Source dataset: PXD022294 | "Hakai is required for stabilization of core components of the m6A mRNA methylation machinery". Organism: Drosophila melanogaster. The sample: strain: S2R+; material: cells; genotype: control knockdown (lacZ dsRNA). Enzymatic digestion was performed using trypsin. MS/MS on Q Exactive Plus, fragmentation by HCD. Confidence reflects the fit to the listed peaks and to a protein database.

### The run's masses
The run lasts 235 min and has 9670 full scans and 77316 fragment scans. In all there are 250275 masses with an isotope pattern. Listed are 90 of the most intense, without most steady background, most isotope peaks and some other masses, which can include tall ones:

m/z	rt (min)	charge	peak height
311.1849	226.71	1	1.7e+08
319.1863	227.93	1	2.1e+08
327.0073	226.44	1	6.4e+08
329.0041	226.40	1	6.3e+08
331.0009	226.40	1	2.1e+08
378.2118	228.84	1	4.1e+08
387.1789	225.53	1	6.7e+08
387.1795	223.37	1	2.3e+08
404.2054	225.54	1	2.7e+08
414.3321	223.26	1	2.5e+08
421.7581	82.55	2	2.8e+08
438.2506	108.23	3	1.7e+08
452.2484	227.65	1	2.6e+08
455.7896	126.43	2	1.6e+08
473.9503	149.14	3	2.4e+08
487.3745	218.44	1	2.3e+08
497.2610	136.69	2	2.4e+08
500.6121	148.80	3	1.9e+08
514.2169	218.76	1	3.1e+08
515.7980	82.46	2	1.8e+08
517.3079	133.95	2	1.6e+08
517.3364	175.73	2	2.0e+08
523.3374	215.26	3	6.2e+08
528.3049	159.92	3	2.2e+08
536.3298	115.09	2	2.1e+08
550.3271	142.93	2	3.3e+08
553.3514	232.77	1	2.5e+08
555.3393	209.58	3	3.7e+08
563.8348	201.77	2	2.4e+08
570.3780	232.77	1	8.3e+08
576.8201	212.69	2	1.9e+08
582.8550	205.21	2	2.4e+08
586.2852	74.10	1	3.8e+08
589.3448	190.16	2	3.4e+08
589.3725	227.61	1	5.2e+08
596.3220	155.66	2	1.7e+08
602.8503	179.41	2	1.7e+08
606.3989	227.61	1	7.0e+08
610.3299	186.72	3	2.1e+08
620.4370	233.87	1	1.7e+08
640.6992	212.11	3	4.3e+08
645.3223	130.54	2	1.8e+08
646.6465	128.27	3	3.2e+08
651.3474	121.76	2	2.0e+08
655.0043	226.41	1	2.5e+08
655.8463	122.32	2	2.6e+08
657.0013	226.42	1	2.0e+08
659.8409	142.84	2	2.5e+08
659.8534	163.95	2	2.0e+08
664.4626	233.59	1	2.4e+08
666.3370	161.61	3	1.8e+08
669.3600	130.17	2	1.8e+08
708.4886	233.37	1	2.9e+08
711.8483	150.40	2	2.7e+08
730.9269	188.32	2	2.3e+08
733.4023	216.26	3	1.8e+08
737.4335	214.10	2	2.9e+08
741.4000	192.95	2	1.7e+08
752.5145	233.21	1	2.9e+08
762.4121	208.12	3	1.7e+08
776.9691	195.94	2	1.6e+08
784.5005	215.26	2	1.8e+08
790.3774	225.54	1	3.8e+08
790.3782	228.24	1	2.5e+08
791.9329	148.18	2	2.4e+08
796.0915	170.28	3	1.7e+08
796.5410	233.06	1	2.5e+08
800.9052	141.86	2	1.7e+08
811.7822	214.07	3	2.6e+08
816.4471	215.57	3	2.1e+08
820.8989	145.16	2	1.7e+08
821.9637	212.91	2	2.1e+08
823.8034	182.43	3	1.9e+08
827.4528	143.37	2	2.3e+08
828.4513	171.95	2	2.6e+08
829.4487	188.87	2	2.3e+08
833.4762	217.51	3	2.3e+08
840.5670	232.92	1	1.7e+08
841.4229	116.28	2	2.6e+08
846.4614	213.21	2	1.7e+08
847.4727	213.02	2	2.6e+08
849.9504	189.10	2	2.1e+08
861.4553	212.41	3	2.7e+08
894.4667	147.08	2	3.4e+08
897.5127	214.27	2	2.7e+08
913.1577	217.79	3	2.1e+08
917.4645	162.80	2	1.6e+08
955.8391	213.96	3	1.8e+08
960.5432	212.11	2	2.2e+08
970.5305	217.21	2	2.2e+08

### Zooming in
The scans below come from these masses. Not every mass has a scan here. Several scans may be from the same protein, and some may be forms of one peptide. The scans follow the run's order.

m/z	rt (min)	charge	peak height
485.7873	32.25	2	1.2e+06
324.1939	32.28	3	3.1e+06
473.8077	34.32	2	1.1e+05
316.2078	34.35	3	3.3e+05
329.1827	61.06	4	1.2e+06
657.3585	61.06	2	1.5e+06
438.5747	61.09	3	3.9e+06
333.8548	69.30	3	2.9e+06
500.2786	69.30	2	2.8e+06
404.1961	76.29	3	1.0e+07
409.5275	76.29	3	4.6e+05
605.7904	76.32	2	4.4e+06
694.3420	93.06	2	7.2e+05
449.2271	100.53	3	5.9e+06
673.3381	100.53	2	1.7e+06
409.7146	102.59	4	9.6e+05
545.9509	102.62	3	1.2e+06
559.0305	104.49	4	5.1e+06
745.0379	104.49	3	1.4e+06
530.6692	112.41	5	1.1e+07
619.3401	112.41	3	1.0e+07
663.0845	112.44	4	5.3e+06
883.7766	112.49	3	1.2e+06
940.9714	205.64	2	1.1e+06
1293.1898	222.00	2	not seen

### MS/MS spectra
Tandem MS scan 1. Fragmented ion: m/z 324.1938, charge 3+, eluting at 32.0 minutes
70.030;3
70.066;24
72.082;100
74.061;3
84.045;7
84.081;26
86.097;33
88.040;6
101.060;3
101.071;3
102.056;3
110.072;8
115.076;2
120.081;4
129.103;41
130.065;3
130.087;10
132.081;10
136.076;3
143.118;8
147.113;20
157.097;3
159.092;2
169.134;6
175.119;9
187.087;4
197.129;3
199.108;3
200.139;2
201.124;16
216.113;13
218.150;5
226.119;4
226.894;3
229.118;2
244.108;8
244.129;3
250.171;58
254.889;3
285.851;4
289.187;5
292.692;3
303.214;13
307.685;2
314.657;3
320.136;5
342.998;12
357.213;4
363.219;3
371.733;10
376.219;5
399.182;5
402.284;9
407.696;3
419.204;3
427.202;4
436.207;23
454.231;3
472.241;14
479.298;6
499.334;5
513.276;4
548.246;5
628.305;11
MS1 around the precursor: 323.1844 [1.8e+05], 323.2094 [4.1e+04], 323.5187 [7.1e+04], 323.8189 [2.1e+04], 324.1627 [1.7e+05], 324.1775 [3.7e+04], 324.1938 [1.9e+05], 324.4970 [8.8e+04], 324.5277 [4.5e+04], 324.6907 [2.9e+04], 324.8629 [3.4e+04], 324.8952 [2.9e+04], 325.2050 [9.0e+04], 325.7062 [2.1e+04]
Interpretation: DLKDPVKR, 0.99
Protein: 60S ribosomal protein L27 (RpL27, Q9VBN5)
Ion assignments: 70.066 (imm. P), 72.082 (imm. V), 84.081 (imm. K-17), 86.097 (imm. L/I), 88.040 (a1), 169.134 (int. PV-28), 175.119 (y1), 197.129 (int. PV), 201.124 (a2), 229.118 (b2), 244.129 (int. KD), 250.171 (y4^2+), 285.851 (y7^3+), 303.214 (y2), 307.685 (y5^2+), 357.213 (b3), 363.219 (y6-17^2+), 371.733 (y6^2+), 402.284 (y3), 454.231 (b4-18), 472.241 (b4), 499.334 (y4)

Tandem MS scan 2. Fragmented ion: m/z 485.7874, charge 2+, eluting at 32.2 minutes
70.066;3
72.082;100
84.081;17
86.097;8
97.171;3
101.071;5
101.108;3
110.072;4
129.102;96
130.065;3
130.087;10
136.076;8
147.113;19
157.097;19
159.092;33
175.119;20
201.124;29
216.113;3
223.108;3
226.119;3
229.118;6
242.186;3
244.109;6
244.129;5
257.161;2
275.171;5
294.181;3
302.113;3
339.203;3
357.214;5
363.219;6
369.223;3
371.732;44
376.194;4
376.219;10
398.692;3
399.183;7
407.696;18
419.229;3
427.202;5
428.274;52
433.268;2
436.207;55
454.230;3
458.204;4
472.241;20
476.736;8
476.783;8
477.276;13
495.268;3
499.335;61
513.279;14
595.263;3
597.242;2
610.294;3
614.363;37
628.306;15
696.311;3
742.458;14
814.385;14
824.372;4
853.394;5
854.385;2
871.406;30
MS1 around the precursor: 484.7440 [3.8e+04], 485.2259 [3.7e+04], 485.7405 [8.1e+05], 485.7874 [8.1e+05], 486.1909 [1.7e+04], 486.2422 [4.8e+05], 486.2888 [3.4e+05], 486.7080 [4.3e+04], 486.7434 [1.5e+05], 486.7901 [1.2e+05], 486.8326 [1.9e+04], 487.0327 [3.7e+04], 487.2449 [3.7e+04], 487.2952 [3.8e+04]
The same neutral mass as scan 1, in a different charge state and at about the same time. The peaks in common include scan 1's b2, b3, b4, y1, y4 and y6^2+.
Interpretation: DLKDPVKR, 0.99
Protein: 60S ribosomal protein L27 (RpL27, Q9VBN5)
Ion assignments: 70.066 (imm. P), 72.082 (imm. V), 84.081 (imm. K-17), 86.097 (imm. L/I), 101.108 (imm. K), 175.119 (y1), 201.124 (a2), 229.118 (b2), 242.186 (int. LK), 244.129 (int. KD), 339.203 (b3-18), 357.214 (b3), 363.219 (y6-17^2+), 371.732 (y6^2+), 428.274 (y7^2+), 454.230 (b4-18), 472.241 (b4), 476.783 (prec-18^2+), 477.276 (prec-17^2+), 499.335 (y4), 614.363 (y5), 742.458 (y6)
Likely co-fragmented peptide: VGWDHTQK [z=2] - 147.113 (y1), 157.097 (b2), 275.171 (y2), 376.219 (y3), 458.204 (b4), 513.279 (y4), 595.263 (b5), 628.306 (y5), 696.311 (b6), 814.385 (y6), 824.372 (b7), 871.406 (y7)

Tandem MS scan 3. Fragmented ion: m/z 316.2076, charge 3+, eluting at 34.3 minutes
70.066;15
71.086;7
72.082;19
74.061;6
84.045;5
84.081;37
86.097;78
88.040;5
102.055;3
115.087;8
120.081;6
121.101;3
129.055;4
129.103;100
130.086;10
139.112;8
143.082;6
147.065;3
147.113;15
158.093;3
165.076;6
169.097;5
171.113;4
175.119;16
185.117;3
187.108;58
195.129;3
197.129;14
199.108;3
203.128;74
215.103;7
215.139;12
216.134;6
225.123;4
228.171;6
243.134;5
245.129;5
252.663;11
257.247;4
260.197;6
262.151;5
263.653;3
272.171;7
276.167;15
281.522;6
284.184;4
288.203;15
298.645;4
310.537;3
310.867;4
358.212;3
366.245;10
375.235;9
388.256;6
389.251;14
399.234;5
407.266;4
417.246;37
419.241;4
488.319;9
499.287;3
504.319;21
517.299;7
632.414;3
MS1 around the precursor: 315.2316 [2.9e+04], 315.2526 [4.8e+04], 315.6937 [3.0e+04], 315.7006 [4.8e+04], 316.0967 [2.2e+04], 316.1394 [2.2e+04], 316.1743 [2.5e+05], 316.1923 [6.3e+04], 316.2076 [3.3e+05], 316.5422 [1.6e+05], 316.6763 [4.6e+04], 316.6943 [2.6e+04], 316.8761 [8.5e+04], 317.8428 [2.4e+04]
Interpretation: SKVKPFLK, 0.99
Protein: 60S ribosomal protein L27 (RpL27, Q9VBN5)
Ion assignments: 70.066 (imm. P), 72.082 (imm. V), 74.061 (y1^2+), 84.081 (imm. K-17), 86.097 (imm. L/I), 120.081 (imm. F), 129.103 (y1-18), 130.086 (y1-17), 147.113 (y1), 199.108 (b2-17), 216.134 (b2), 252.663 (y4^2+), 260.197 (y2), 358.212 (int. PFL), 366.245 (y6^2+), 407.266 (y3), 504.319 (y4), 632.414 (y5)

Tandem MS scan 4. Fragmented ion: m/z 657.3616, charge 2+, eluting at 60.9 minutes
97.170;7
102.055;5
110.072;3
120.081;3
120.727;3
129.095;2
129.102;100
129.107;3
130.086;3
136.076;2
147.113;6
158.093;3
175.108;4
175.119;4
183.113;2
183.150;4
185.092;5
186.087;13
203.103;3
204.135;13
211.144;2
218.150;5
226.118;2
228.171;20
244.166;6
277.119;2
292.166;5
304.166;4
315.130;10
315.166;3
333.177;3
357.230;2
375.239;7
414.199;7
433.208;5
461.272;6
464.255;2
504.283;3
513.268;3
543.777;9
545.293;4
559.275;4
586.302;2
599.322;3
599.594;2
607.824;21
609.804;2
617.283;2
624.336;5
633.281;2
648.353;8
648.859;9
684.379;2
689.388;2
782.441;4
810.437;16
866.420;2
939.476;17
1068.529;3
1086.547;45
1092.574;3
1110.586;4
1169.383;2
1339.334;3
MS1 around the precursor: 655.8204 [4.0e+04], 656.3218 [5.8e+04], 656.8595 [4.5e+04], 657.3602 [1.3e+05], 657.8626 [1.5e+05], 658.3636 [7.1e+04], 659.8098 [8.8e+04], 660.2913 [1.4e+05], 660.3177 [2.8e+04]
Interpretation: VKFESVYKEGK, 0.99
Protein: 60S ribosomal protein L27 (RpL27, Q9VBN5)
Ion assignments: 102.055 (imm. E), 120.081 (imm. F), 129.102 (y1-18), 130.086 (y1-17), 136.076 (imm. Y), 147.113 (y1), 204.135 (y2), 211.144 (b2-17), 228.171 (b2), 277.119 (int. FE), 292.166 (int. YK), 315.166 (y3-18), 333.177 (y3), 357.230 (b3-18), 375.239 (b3), 461.272 (y4), 504.283 (b4), 543.777 (y9^2+), 607.824 (y10^2+), 624.336 (y5), 648.353 (prec-18^2+), 648.859 (prec-18^2+ 13C), 810.437 (y7), 939.476 (y8), 1068.529 (y9-18), 1086.547 (y9), 1092.574 (b9-18), 1110.586 (b9)

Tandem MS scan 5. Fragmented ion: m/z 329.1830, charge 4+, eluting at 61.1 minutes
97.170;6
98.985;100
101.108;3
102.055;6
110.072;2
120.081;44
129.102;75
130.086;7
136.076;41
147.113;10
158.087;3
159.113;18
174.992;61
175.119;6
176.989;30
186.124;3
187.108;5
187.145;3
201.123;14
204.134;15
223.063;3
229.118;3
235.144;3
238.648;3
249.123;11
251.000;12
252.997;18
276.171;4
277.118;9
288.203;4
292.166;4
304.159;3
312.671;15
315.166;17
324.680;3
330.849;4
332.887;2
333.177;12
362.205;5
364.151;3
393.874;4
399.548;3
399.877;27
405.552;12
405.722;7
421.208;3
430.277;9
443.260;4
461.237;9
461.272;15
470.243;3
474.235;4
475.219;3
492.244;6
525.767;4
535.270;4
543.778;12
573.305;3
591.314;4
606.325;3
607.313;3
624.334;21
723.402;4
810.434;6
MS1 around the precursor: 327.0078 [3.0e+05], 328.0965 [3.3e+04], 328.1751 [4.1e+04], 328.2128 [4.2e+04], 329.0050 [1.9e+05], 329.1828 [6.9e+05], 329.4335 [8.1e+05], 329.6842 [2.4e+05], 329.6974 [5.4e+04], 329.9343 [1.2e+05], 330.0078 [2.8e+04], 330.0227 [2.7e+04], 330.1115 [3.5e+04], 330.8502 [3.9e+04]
Same neutral mass as scan 4, in a different charge state and at about the same time. Shared peaks include scan 4's y1, y2, y3, y4, y5, y7 and y9^2+.
Interpretation: VKFESVYKEGK, 0.99
Protein: 60S ribosomal protein L27 (RpL27, Q9VBN5)
Ion assignments: 101.108 (imm. K), 102.055 (imm. E), 120.081 (imm. F), 129.102 (y1-18), 130.086 (y1-17), 136.076 (imm. Y), 147.113 (y1), 158.087 (y3-18^2+), 186.124 (y2-18), 187.108 (y2-17), 204.134 (y2), 304.159 (y5-17^2+), 312.671 (y5^2+), 315.166 (y3-18), 324.680 (prec-18^4+), 333.177 (y3), 362.205 (y6^2+), 364.151 (int. FES), 405.552 (y10^3+), 405.722 (y7^2+), 421.208 (int. YKE), 443.260 (y4-18), 461.237 (y8-18^2+), 461.272 (y4), 470.243 (y8^2+), 492.244 (int. KFES), 543.778 (y9^2+), 573.305 (b5-18), 591.314 (b5), 606.325 (y5-18), 607.313 (y5-17), 624.334 (y5), 723.402 (y6), 810.434 (y7)

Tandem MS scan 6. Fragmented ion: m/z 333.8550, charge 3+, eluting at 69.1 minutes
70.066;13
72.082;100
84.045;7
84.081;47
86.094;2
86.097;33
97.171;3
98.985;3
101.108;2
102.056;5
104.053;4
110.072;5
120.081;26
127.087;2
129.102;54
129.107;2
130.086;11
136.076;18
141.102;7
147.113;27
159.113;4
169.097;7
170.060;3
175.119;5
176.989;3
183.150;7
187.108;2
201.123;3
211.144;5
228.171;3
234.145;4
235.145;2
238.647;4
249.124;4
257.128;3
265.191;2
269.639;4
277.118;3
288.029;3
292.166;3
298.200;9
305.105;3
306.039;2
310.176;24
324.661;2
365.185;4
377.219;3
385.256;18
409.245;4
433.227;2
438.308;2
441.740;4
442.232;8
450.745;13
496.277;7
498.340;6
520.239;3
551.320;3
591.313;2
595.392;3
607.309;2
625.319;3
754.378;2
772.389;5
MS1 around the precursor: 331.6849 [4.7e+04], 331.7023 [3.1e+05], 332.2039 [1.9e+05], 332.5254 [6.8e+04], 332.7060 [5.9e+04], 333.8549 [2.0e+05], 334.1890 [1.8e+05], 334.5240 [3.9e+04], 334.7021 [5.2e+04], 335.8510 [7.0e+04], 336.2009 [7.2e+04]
Compared with scan 5, the neutral mass is about 314.16 Da lighter. Recurring here: that scan's b5 and y1. Shifted by that mass: that scan's y5 to 310.176 (y2 here), y6 to 409.245 (y3 here), y7 to 496.277 (y4 here).
Interpretation: VKFESVYK, 0.99
Protein: 60S ribosomal protein L27 (RpL27, Q9VBN5)
Ion assignments: 72.082 (imm. V), 84.045 (imm. E-18), 84.081 (imm. K-17), 101.108 (imm. K), 102.056 (imm. E), 120.081 (imm. F), 129.102 (y1-18), 130.086 (y1-17), 136.076 (imm. Y), 147.113 (y1), 159.113 (int. SV-28), 169.097 (int. SV-18), 187.108 (int. SV), 211.144 (b2-17), 228.171 (b2), 249.124 (int. FE-28), 277.118 (int. FE), 292.166 (y2-18), 310.176 (y2), 409.245 (y3), 441.740 (y7-18^2+), 442.232 (y7-17^2+), 450.745 (y7^2+), 496.277 (y4), 591.313 (b5), 607.309 (y5-18), 625.319 (y5), 754.378 (y6-18), 772.389 (y6)

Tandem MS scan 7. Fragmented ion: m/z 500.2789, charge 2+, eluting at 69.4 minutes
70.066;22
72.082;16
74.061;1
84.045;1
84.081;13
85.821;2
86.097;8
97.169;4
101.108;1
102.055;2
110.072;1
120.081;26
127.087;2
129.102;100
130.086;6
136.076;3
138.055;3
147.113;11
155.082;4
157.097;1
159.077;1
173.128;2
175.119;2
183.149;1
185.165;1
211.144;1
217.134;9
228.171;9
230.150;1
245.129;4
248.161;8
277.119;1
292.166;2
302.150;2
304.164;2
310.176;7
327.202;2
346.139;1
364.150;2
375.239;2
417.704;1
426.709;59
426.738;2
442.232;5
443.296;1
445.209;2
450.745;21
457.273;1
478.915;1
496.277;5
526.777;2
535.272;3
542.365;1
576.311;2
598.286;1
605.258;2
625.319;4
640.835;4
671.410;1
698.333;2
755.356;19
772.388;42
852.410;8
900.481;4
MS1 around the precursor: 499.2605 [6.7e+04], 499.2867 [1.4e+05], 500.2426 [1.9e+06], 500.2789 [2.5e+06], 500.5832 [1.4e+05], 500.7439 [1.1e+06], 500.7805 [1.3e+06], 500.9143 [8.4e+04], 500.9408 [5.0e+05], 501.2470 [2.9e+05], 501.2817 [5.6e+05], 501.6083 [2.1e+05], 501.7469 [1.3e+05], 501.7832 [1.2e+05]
The same neutral mass as scan 6, at another charge and at about the same time. Shared peaks include scan 6's b2, y1, y2, y4, y5, y6 and y7^2+.
Interpretation: VKFESVYK, 0.99
Protein: 60S ribosomal protein L27 (RpL27, Q9VBN5)
Ion assignments: 72.082 (imm. V), 84.045 (imm. E-18), 84.081 (imm. K-17), 101.108 (imm. K), 102.055 (imm. E), 120.081 (imm. F), 129.102 (y1-18), 130.086 (y1-17), 136.076 (imm. Y), 147.113 (y1), 211.144 (b2-17), 228.171 (b2), 292.166 (y2-18), 310.176 (y2), 346.139 (int. FES-18), 364.150 (int. FES), 375.239 (b3), 442.232 (y7-17^2+), 450.745 (y7^2+), 496.277 (y4), 625.319 (y5), 755.356 (y6-17), 772.388 (y6), 900.481 (y7)
Likely co-fragmented peptide: FPGYSAETK [z=2] - 245.129 (b2), 248.161 (y2), 302.150 (b3), 535.272 (y5), 698.333 (y6), 852.410 (y8)

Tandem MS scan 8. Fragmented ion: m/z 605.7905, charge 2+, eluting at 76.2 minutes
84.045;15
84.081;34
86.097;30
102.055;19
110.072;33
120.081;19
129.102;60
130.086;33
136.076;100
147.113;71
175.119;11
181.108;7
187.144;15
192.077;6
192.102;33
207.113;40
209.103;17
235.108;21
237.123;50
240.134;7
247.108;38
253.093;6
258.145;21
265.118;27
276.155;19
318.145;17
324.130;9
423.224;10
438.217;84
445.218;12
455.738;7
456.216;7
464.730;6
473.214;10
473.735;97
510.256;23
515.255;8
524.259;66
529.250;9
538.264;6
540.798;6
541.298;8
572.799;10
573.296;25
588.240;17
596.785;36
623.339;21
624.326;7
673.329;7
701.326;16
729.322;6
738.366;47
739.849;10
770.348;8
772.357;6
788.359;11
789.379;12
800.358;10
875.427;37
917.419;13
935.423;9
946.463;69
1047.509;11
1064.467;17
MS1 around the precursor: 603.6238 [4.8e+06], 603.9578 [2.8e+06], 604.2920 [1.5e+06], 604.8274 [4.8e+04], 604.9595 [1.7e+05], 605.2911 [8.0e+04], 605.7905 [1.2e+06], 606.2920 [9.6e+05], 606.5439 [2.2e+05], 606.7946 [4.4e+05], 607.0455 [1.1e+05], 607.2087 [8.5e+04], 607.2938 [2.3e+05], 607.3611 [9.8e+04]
Interpretation: YTAHDISFEK, 0.99
Protein: 60S ribosomal protein L27 (RpL27, Q9VBN5)
Ion assignments: 84.045 (imm. E-18), 84.081 (imm. K-17), 86.097 (imm. L/I), 102.055 (imm. E), 110.072 (imm. H), 120.081 (imm. F), 129.102 (y1-18), 130.086 (y1-17), 136.076 (imm. Y), 147.113 (y1), 181.108 (int. AH-28), 207.113 (int. SF-28), 209.103 (int. AH), 235.108 (int. SF), 237.123 (a2), 247.108 (b2-18), 253.093 (int. HD), 258.145 (y2-18), 265.118 (b2), 276.155 (y2), 318.145 (b3-18), 324.130 (int. AHD), 423.224 (y3), 438.217 (y7^2+), 445.218 (a4), 464.730 (y8-18^2+), 473.214 (b4), 473.735 (y8^2+), 510.256 (y4), 515.255 (y9-18^2+), 524.259 (y9^2+), 588.240 (b5), 596.785 (prec-18^2+), 623.339 (y5), 673.329 (a6), 701.326 (b6), 738.366 (y6), 770.348 (b7-18), 788.359 (b7), 875.427 (y7), 917.419 (b8-18), 935.423 (b8), 946.463 (y8), 1047.509 (y9), 1064.467 (b9)

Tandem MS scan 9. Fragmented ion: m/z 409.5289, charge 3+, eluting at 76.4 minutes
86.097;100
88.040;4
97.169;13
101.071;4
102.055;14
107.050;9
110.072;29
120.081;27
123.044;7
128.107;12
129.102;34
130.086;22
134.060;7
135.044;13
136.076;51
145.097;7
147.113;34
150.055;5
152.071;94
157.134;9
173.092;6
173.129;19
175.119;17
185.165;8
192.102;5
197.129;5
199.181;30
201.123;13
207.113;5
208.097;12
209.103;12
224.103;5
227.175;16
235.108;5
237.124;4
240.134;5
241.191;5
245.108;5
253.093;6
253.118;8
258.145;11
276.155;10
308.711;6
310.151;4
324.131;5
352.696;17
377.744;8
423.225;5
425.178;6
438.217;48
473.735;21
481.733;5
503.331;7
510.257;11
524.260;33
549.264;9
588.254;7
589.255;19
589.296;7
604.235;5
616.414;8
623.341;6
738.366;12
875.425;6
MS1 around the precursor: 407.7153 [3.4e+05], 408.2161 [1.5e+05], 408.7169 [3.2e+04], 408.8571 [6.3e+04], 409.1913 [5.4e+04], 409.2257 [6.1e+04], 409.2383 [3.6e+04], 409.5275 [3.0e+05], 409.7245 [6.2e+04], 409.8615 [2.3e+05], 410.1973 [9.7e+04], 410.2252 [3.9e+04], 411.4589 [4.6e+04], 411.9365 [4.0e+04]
Interpretation: no reliable match

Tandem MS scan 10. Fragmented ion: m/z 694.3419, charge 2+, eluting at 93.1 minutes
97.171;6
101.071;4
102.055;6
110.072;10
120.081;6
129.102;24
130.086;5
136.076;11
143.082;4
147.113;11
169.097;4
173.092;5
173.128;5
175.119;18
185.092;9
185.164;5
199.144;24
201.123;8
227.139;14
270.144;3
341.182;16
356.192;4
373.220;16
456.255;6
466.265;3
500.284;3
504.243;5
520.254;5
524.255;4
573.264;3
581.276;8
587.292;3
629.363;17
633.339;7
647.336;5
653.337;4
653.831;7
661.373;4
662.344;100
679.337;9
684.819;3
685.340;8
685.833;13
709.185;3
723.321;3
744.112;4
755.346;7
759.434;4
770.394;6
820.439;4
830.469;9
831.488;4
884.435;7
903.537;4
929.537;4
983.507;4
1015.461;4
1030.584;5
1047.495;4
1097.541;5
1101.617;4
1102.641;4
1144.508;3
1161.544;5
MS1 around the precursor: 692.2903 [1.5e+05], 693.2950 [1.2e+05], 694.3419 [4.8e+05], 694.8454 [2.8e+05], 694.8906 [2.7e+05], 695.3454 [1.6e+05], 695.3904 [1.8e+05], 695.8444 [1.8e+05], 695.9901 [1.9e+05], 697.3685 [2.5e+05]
Interpretation: (+26.02)-SLNYNHLM(+15.99)PTR, 0.80
Protein: 60S ribosomal protein L27 (RpL27, Q9VBN5), if the peptide is right
Ion assignments: 110.072 (imm. H), 136.076 (imm. Y), 175.119 (y1), 199.144 (a2), 227.139 (b2), 341.182 (b3), 356.192 (y3-17), 373.220 (y3), 456.255 (y4-64), 504.243 (b4), 520.254 (y4), 524.255 (y8^2+), 581.276 (y9^2+), 633.339 (y5), 662.344 (prec-64^2+), 685.340 (prec-18^2+), 685.833 (prec-17^2+), 755.346 (b6), 770.394 (y6), 820.439 (y7-64), 884.435 (y7), 983.507 (y8-64), 1015.461 (b8), 1047.495 (y8), 1097.541 (y9-64), 1144.508 (y9-17), 1161.544 (y9)

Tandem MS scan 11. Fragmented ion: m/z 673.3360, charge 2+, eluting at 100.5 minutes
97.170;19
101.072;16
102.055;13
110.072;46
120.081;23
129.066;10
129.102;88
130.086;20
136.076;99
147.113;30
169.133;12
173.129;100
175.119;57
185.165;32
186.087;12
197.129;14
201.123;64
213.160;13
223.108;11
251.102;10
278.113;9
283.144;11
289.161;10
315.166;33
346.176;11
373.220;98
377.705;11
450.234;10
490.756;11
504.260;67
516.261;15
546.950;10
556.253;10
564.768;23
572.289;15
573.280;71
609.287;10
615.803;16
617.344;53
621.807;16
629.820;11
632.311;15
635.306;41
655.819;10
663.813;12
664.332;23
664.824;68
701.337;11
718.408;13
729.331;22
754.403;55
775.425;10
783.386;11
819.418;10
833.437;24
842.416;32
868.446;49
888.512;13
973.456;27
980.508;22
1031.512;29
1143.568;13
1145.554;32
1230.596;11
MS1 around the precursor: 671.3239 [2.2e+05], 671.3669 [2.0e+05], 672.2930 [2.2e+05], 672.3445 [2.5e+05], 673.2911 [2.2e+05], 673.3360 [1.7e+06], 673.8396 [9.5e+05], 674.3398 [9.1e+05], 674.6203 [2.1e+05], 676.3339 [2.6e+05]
Interpretation: SLNYNHLMPTR, 0.99
Protein: 60S ribosomal protein L27 (RpL27, Q9VBN5)
Ion assignments: 110.072 (imm. H), 136.076 (imm. Y), 173.129 (a2), 175.119 (y1), 201.123 (b2), 278.113 (int. NY), 315.166 (b3), 373.220 (y3), 377.705 (y6^2+), 504.260 (y4), 516.261 (y8^2+), 564.768 (y9-17^2+), 573.280 (y9^2+), 617.344 (y5), 629.820 (y10^2+), 664.332 (prec-18^2+), 664.824 (prec-17^2+), 701.337 (a6), 729.331 (b6), 754.403 (y6), 842.416 (b7), 868.446 (y7), 973.456 (b8), 1031.512 (y8), 1145.554 (y9)

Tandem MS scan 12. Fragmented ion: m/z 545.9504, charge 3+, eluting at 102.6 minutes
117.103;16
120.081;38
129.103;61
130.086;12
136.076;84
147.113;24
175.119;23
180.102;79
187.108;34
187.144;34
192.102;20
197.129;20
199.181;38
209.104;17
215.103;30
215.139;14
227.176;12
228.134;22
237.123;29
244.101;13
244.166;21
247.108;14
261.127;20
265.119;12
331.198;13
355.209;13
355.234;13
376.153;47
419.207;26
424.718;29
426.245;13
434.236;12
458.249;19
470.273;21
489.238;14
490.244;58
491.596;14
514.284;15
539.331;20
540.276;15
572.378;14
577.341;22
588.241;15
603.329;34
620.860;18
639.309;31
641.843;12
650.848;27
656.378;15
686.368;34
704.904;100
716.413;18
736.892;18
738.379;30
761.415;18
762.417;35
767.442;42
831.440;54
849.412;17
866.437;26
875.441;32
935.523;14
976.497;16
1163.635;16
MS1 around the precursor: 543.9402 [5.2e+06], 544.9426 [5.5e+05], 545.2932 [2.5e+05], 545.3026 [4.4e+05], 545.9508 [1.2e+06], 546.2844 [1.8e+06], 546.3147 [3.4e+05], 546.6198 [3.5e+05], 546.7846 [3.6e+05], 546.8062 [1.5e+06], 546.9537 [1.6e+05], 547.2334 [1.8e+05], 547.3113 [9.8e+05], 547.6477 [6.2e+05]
Compared with scan 8, the neutral mass is about 425.26 Da heavier. The peaks in common include that scan's b2, b5 and y1. Moved by the same mass, divided by the ion's charge: scan 8's y4 to 935.523 (y8 here), y6 to 1163.635 (y10 here), y7^2+ to 650.848 (y11^2+ here), y8^2+ to 686.368 (y12^2+ here), y9^2+ to 736.892 (y13^2+ here).
Interpretation: YTAHDISFEKLSPK, 0.99
Protein: 60S ribosomal protein L27 (RpL27, Q9VBN5)
Ion assignments: 120.081 (imm. F), 129.103 (y1-18), 130.086 (y1-17), 136.076 (imm. Y), 147.113 (y1), 237.123 (a2), 244.166 (y2), 247.108 (b2-18), 265.119 (b2), 331.198 (y3), 434.236 (y11^3+), 491.596 (y13^3+), 540.276 (prec-17^3+), 572.378 (y5), 588.241 (b5), 641.843 (y11-18^2+), 650.848 (y11^2+), 686.368 (y12^2+), 736.892 (y13^2+), 935.523 (y8), 1163.635 (y10)
Likely co-fragmented peptide: LLQVSSFNGK [z=2] - 227.176 (b2), 355.234 (b3), 639.309 (y6), 738.379 (y7), 866.437 (y8)

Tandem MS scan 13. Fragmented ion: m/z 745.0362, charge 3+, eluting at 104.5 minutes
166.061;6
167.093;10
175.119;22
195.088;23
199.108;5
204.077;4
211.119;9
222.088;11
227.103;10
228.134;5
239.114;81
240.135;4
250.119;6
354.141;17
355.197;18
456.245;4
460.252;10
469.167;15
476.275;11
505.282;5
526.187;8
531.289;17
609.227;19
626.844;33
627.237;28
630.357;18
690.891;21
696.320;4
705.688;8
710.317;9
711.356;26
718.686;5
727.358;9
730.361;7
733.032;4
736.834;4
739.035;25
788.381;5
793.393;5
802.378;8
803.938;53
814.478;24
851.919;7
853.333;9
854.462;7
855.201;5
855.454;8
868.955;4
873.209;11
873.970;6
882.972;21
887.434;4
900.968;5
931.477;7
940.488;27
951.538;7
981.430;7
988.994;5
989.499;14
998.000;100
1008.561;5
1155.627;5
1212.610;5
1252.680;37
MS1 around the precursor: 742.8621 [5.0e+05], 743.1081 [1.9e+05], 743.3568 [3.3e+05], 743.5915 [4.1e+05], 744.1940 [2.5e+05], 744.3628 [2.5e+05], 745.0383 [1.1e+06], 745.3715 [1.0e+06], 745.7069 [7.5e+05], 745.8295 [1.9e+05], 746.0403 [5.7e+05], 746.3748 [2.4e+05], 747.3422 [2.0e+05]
Interpretation: THDDGTPEKPFGHALVAGIDR, 0.99
Protein: 60S ribosomal protein L27 (RpL27, Q9VBN5)
Ion assignments: 167.093 (int. GH-28), 175.119 (y1), 195.088 (int. GH), 199.108 (int. TP), 211.119 (a2), 227.103 (int. PE), 228.134 (int. VAG), 239.114 (b2), 354.141 (b3), 355.197 (int. PEK), 456.245 (int. TPEK), 460.252 (y4), 469.167 (b4), 476.275 (y9^2+), 526.187 (b5), 531.289 (y5), 609.227 (b6-18), 626.844 (y12^2+), 627.237 (b6), 630.357 (y6), 690.891 (y13^2+), 710.317 (b13^2+), 711.356 (y20^3+), 736.834 (b14-18^2+), 739.035 (prec-18^3+), 802.378 (b15^2+), 803.938 (y15^2+), 814.478 (y8), 851.919 (b16^2+), 853.333 (b8), 854.462 (y16^2+), 873.970 (y17-18^2+), 882.972 (y17^2+), 887.434 (b17^2+), 931.477 (y18-18^2+), 940.488 (y18^2+), 951.538 (y9), 981.430 (b9), 988.994 (y19-18^2+), 998.000 (y19^2+), 1008.561 (y10), 1155.627 (y11), 1252.680 (y12)

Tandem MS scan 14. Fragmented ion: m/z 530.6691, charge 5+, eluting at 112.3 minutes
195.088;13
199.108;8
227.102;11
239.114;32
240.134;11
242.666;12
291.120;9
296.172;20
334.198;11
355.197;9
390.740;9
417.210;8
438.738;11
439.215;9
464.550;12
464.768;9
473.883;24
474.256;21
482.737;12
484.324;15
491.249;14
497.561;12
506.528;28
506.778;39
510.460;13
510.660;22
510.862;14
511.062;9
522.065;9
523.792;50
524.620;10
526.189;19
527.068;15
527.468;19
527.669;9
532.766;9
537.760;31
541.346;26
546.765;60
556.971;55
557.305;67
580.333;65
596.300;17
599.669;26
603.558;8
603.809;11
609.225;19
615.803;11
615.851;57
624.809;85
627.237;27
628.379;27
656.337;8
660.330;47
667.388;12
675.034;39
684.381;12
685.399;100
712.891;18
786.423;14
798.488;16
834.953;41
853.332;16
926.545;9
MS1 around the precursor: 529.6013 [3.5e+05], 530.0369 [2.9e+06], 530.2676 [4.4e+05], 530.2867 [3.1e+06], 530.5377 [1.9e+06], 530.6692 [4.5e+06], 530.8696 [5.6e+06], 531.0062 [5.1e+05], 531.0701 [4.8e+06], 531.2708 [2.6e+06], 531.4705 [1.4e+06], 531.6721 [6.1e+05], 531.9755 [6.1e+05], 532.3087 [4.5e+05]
Relative to scan 13, this peptide measures about 416.22 Da heavier. Recurring here: scan 13's b2, b5, b6 and b8. Shifted by that mass, divided by the ion's charge: that scan's y9^2+ to 684.381 (y12^2+ here), y12^2+ to 834.953 (y15^2+ here).
Interpretation: THDDGTPEKPFGHALVAGIDRYPR, 0.99
Protein: 60S ribosomal protein L27 (RpL27, Q9VBN5)
Ion assignments: 195.088 (int. GH), 199.108 (int. TP), 227.102 (int. PE), 239.114 (b2), 296.172 (y4^2+), 355.197 (int. PEK), 438.738 (y7^2+), 473.883 (b13^3+), 474.256 (y8^2+), 497.561 (b14^3+), 510.460 (y23^5+), 510.660 (y23^5+ 13C), 510.862 (y23^5+ 13C2), 511.062 (y23^5+ 13C3), 523.792 (y9^2+), 524.620 (y14^3+), 526.189 (b5), 527.068 (prec-18^5+), 556.971 (y15^3+), 557.305 (y15^3+ 13C), 580.333 (y10^2+), 599.669 (y16^3+), 609.225 (b6-18), 615.851 (y11^2+), 627.237 (b6), 656.337 (int. PEKPFG), 675.034 (y18^3+), 684.381 (y12^2+), 712.891 (y13^2+), 786.423 (y14^2+), 834.953 (y15^2+), 853.332 (b8)

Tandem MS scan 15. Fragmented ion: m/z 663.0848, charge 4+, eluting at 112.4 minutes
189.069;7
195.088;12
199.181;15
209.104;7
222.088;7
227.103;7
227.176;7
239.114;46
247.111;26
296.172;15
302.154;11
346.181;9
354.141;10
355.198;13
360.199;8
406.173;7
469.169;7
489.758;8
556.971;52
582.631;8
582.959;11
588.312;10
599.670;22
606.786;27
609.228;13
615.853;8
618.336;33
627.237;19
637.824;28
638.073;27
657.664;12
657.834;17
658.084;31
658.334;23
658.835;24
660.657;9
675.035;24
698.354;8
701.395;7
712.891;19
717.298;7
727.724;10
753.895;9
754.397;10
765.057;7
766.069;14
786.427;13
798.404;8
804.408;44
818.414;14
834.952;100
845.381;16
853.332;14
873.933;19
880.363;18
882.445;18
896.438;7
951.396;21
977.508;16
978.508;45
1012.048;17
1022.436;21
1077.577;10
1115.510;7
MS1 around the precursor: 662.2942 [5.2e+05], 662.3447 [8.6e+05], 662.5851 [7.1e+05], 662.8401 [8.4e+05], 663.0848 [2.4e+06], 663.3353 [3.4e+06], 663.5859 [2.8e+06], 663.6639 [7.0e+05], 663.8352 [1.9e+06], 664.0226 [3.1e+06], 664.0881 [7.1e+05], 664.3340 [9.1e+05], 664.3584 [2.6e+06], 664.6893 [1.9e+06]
Same neutral mass as scan 14, in a different charge state and at about the same time. Shared peaks include that scan's y4^2+, y11^2+, y13^2+, y14^2+, y15^2+, y15^3+, y16^3+ and y18^3+.
Interpretation: THDDGTPEKPFGHALVAGIDRYPR, 0.90
Protein: 60S ribosomal protein L27 (RpL27, Q9VBN5)
Ion assignments: 195.088 (int. GH), 209.104 (int. HA), 227.103 (int. PE), 239.114 (b2), 296.172 (y4^2+), 354.141 (b3), 355.198 (int. PEK), 469.169 (b4), 556.971 (y15^3+), 599.670 (y16^3+), 609.228 (b6-18), 615.853 (y11^2+), 627.237 (b6), 637.824 (y23^4+), 638.073 (y23^4+ 13C), 658.835 (prec-17^4+), 675.035 (y18^3+), 712.891 (y13^2+), 727.724 (y20^3+), 766.069 (y21^3+), 786.427 (y14^2+), 804.408 (y22^3+), 834.952 (y15^2+), 853.332 (b8), 1012.048 (y18^2+)

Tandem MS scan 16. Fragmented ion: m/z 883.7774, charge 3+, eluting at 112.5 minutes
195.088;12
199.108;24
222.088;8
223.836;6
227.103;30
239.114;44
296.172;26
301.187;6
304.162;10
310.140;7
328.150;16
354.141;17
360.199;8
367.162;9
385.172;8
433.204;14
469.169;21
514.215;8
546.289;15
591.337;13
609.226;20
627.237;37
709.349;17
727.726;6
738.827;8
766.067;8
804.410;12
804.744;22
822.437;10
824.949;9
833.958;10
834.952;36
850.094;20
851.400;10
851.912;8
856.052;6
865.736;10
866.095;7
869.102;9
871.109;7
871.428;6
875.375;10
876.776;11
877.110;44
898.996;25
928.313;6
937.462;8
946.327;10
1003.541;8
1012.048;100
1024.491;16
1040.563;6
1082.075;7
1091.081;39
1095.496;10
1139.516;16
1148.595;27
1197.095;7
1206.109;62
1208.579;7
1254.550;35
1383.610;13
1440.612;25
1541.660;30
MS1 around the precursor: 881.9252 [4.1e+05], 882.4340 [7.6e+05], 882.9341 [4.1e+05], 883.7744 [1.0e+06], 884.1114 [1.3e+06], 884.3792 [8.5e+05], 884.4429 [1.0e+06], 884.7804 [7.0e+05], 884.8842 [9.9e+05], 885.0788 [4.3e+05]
Same neutral mass as scan 15, in a different charge state and at about the same time. Recurring here: that scan's b3, b4, b6, y4^2+, y15^2+, y18^2+, y21^3+ and y22^3+.
Interpretation: THDDGTPEKPFGHALVAGIDRYPR, 0.90
Protein: 60S ribosomal protein L27 (RpL27, Q9VBN5)
Ion assignments: 195.088 (int. GH), 199.108 (int. TP), 227.103 (int. PE), 239.114 (b2), 296.172 (y4^2+), 310.140 (int. TPE-18), 328.150 (int. TPE), 354.141 (b3), 385.172 (int. GTPE), 469.169 (b4), 591.337 (y4), 609.226 (b6-18), 627.237 (b6), 766.067 (y21^3+), 804.410 (y22^3+), 804.744 (y22^3+ 13C), 834.952 (y15^2+), 850.094 (y23^3+), 851.912 (b16^2+), 898.996 (y16^2+), 1003.541 (y18-17^2+), 1012.048 (y18^2+), 1082.075 (y20-18^2+), 1091.081 (y20^2+), 1148.595 (y21^2+), 1197.095 (y22-18^2+), 1206.109 (y22^2+)

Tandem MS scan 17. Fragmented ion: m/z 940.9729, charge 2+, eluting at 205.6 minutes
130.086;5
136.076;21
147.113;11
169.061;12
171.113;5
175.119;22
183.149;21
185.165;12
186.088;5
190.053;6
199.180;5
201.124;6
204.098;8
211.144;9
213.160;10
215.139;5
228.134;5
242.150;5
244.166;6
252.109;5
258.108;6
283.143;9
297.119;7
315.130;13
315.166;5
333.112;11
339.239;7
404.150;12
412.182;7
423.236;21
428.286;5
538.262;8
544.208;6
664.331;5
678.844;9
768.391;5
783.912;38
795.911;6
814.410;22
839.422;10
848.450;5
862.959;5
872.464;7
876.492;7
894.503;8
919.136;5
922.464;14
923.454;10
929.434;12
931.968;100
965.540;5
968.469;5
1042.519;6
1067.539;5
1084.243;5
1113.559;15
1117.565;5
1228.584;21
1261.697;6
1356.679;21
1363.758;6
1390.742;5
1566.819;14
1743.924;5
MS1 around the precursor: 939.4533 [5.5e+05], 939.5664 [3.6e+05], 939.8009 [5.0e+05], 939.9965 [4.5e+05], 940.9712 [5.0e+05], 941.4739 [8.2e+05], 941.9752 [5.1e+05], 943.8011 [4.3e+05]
Interpretation: unidentified

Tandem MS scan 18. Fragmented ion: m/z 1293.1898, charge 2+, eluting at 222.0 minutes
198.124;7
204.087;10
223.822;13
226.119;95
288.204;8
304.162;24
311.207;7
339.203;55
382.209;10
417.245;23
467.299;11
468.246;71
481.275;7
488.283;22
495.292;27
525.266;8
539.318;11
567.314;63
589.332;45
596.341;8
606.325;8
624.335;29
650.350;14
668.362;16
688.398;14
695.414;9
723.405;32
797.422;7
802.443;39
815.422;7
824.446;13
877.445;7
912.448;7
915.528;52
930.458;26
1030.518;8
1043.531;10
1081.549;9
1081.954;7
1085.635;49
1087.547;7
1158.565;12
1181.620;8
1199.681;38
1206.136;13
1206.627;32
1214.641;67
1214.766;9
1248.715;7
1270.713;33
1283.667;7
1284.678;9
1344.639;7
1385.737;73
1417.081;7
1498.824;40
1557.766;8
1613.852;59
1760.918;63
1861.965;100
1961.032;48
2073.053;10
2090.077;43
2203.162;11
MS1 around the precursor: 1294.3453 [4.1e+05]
Interpretation: unassigned
Seems to contain ions of: GVPQIEVTFDIDANGILNVTALER [z=2] - 304.162 (y2), 382.209 (b4), 417.245 (y3), 488.283 (y4), 495.292 (b5), 589.332 (y5), 624.335 (b6), 688.398 (y6), 723.405 (b7), 802.443 (y7), 824.446 (b8), 915.528 (y8), 1085.635 (y10), 1199.681 (y11), 1270.713 (y12), 1385.737 (y13), 1498.824 (y14), 1613.852 (y15), 1760.918 (y16), 1861.965 (y17), 1961.032 (y18), 2090.077 (y19), 2203.162 (y20)

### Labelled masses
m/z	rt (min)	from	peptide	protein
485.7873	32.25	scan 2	DLKDPVKR	RpL27
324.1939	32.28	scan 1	DLKDPVKR	RpL27
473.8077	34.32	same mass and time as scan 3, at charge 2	SKVKPFLK	RpL27
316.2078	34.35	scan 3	SKVKPFLK	RpL27
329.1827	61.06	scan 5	VKFESVYKEGK	RpL27
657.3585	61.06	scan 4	VKFESVYKEGK	RpL27
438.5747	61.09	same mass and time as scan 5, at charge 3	VKFESVYKEGK	RpL27
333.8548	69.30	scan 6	VKFESVYK	RpL27
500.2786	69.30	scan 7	VKFESVYK	RpL27
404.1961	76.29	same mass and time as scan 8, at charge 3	YTAHDISFEK	RpL27
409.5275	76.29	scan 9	unknown	-
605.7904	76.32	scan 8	YTAHDISFEK	RpL27
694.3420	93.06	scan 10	(+26.02)-SLNYNHLM(+15.99)PTR (uncertain)	RpL27, if the peptide is right
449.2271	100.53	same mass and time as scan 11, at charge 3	SLNYNHLMPTR	RpL27
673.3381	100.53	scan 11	SLNYNHLMPTR	RpL27
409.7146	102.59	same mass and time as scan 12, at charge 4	YTAHDISFEKLSPK	RpL27
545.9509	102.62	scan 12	YTAHDISFEKLSPK	RpL27
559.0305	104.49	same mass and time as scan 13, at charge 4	THDDGTPEKPFGHALVAGIDR	RpL27
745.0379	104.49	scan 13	THDDGTPEKPFGHALVAGIDR	RpL27
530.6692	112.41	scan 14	THDDGTPEKPFGHALVAGIDRYPR	RpL27
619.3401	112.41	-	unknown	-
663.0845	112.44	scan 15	THDDGTPEKPFGHALVAGIDRYPR	RpL27
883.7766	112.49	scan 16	THDDGTPEKPFGHALVAGIDRYPR	RpL27
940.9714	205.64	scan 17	unknown	-
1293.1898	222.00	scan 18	unknown	-

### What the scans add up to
- Scans 1, 2, 3, 4, 5, 6, 7, 8, 11, 12, 13, 14, 15 and 16: 9 peptides of 60S ribosomal protein L27 (RpL27, Q9VBN5). These scans cover residues 28-51, 66-106 and 115-125 of its 135 residues. Scan 10 may belong here too.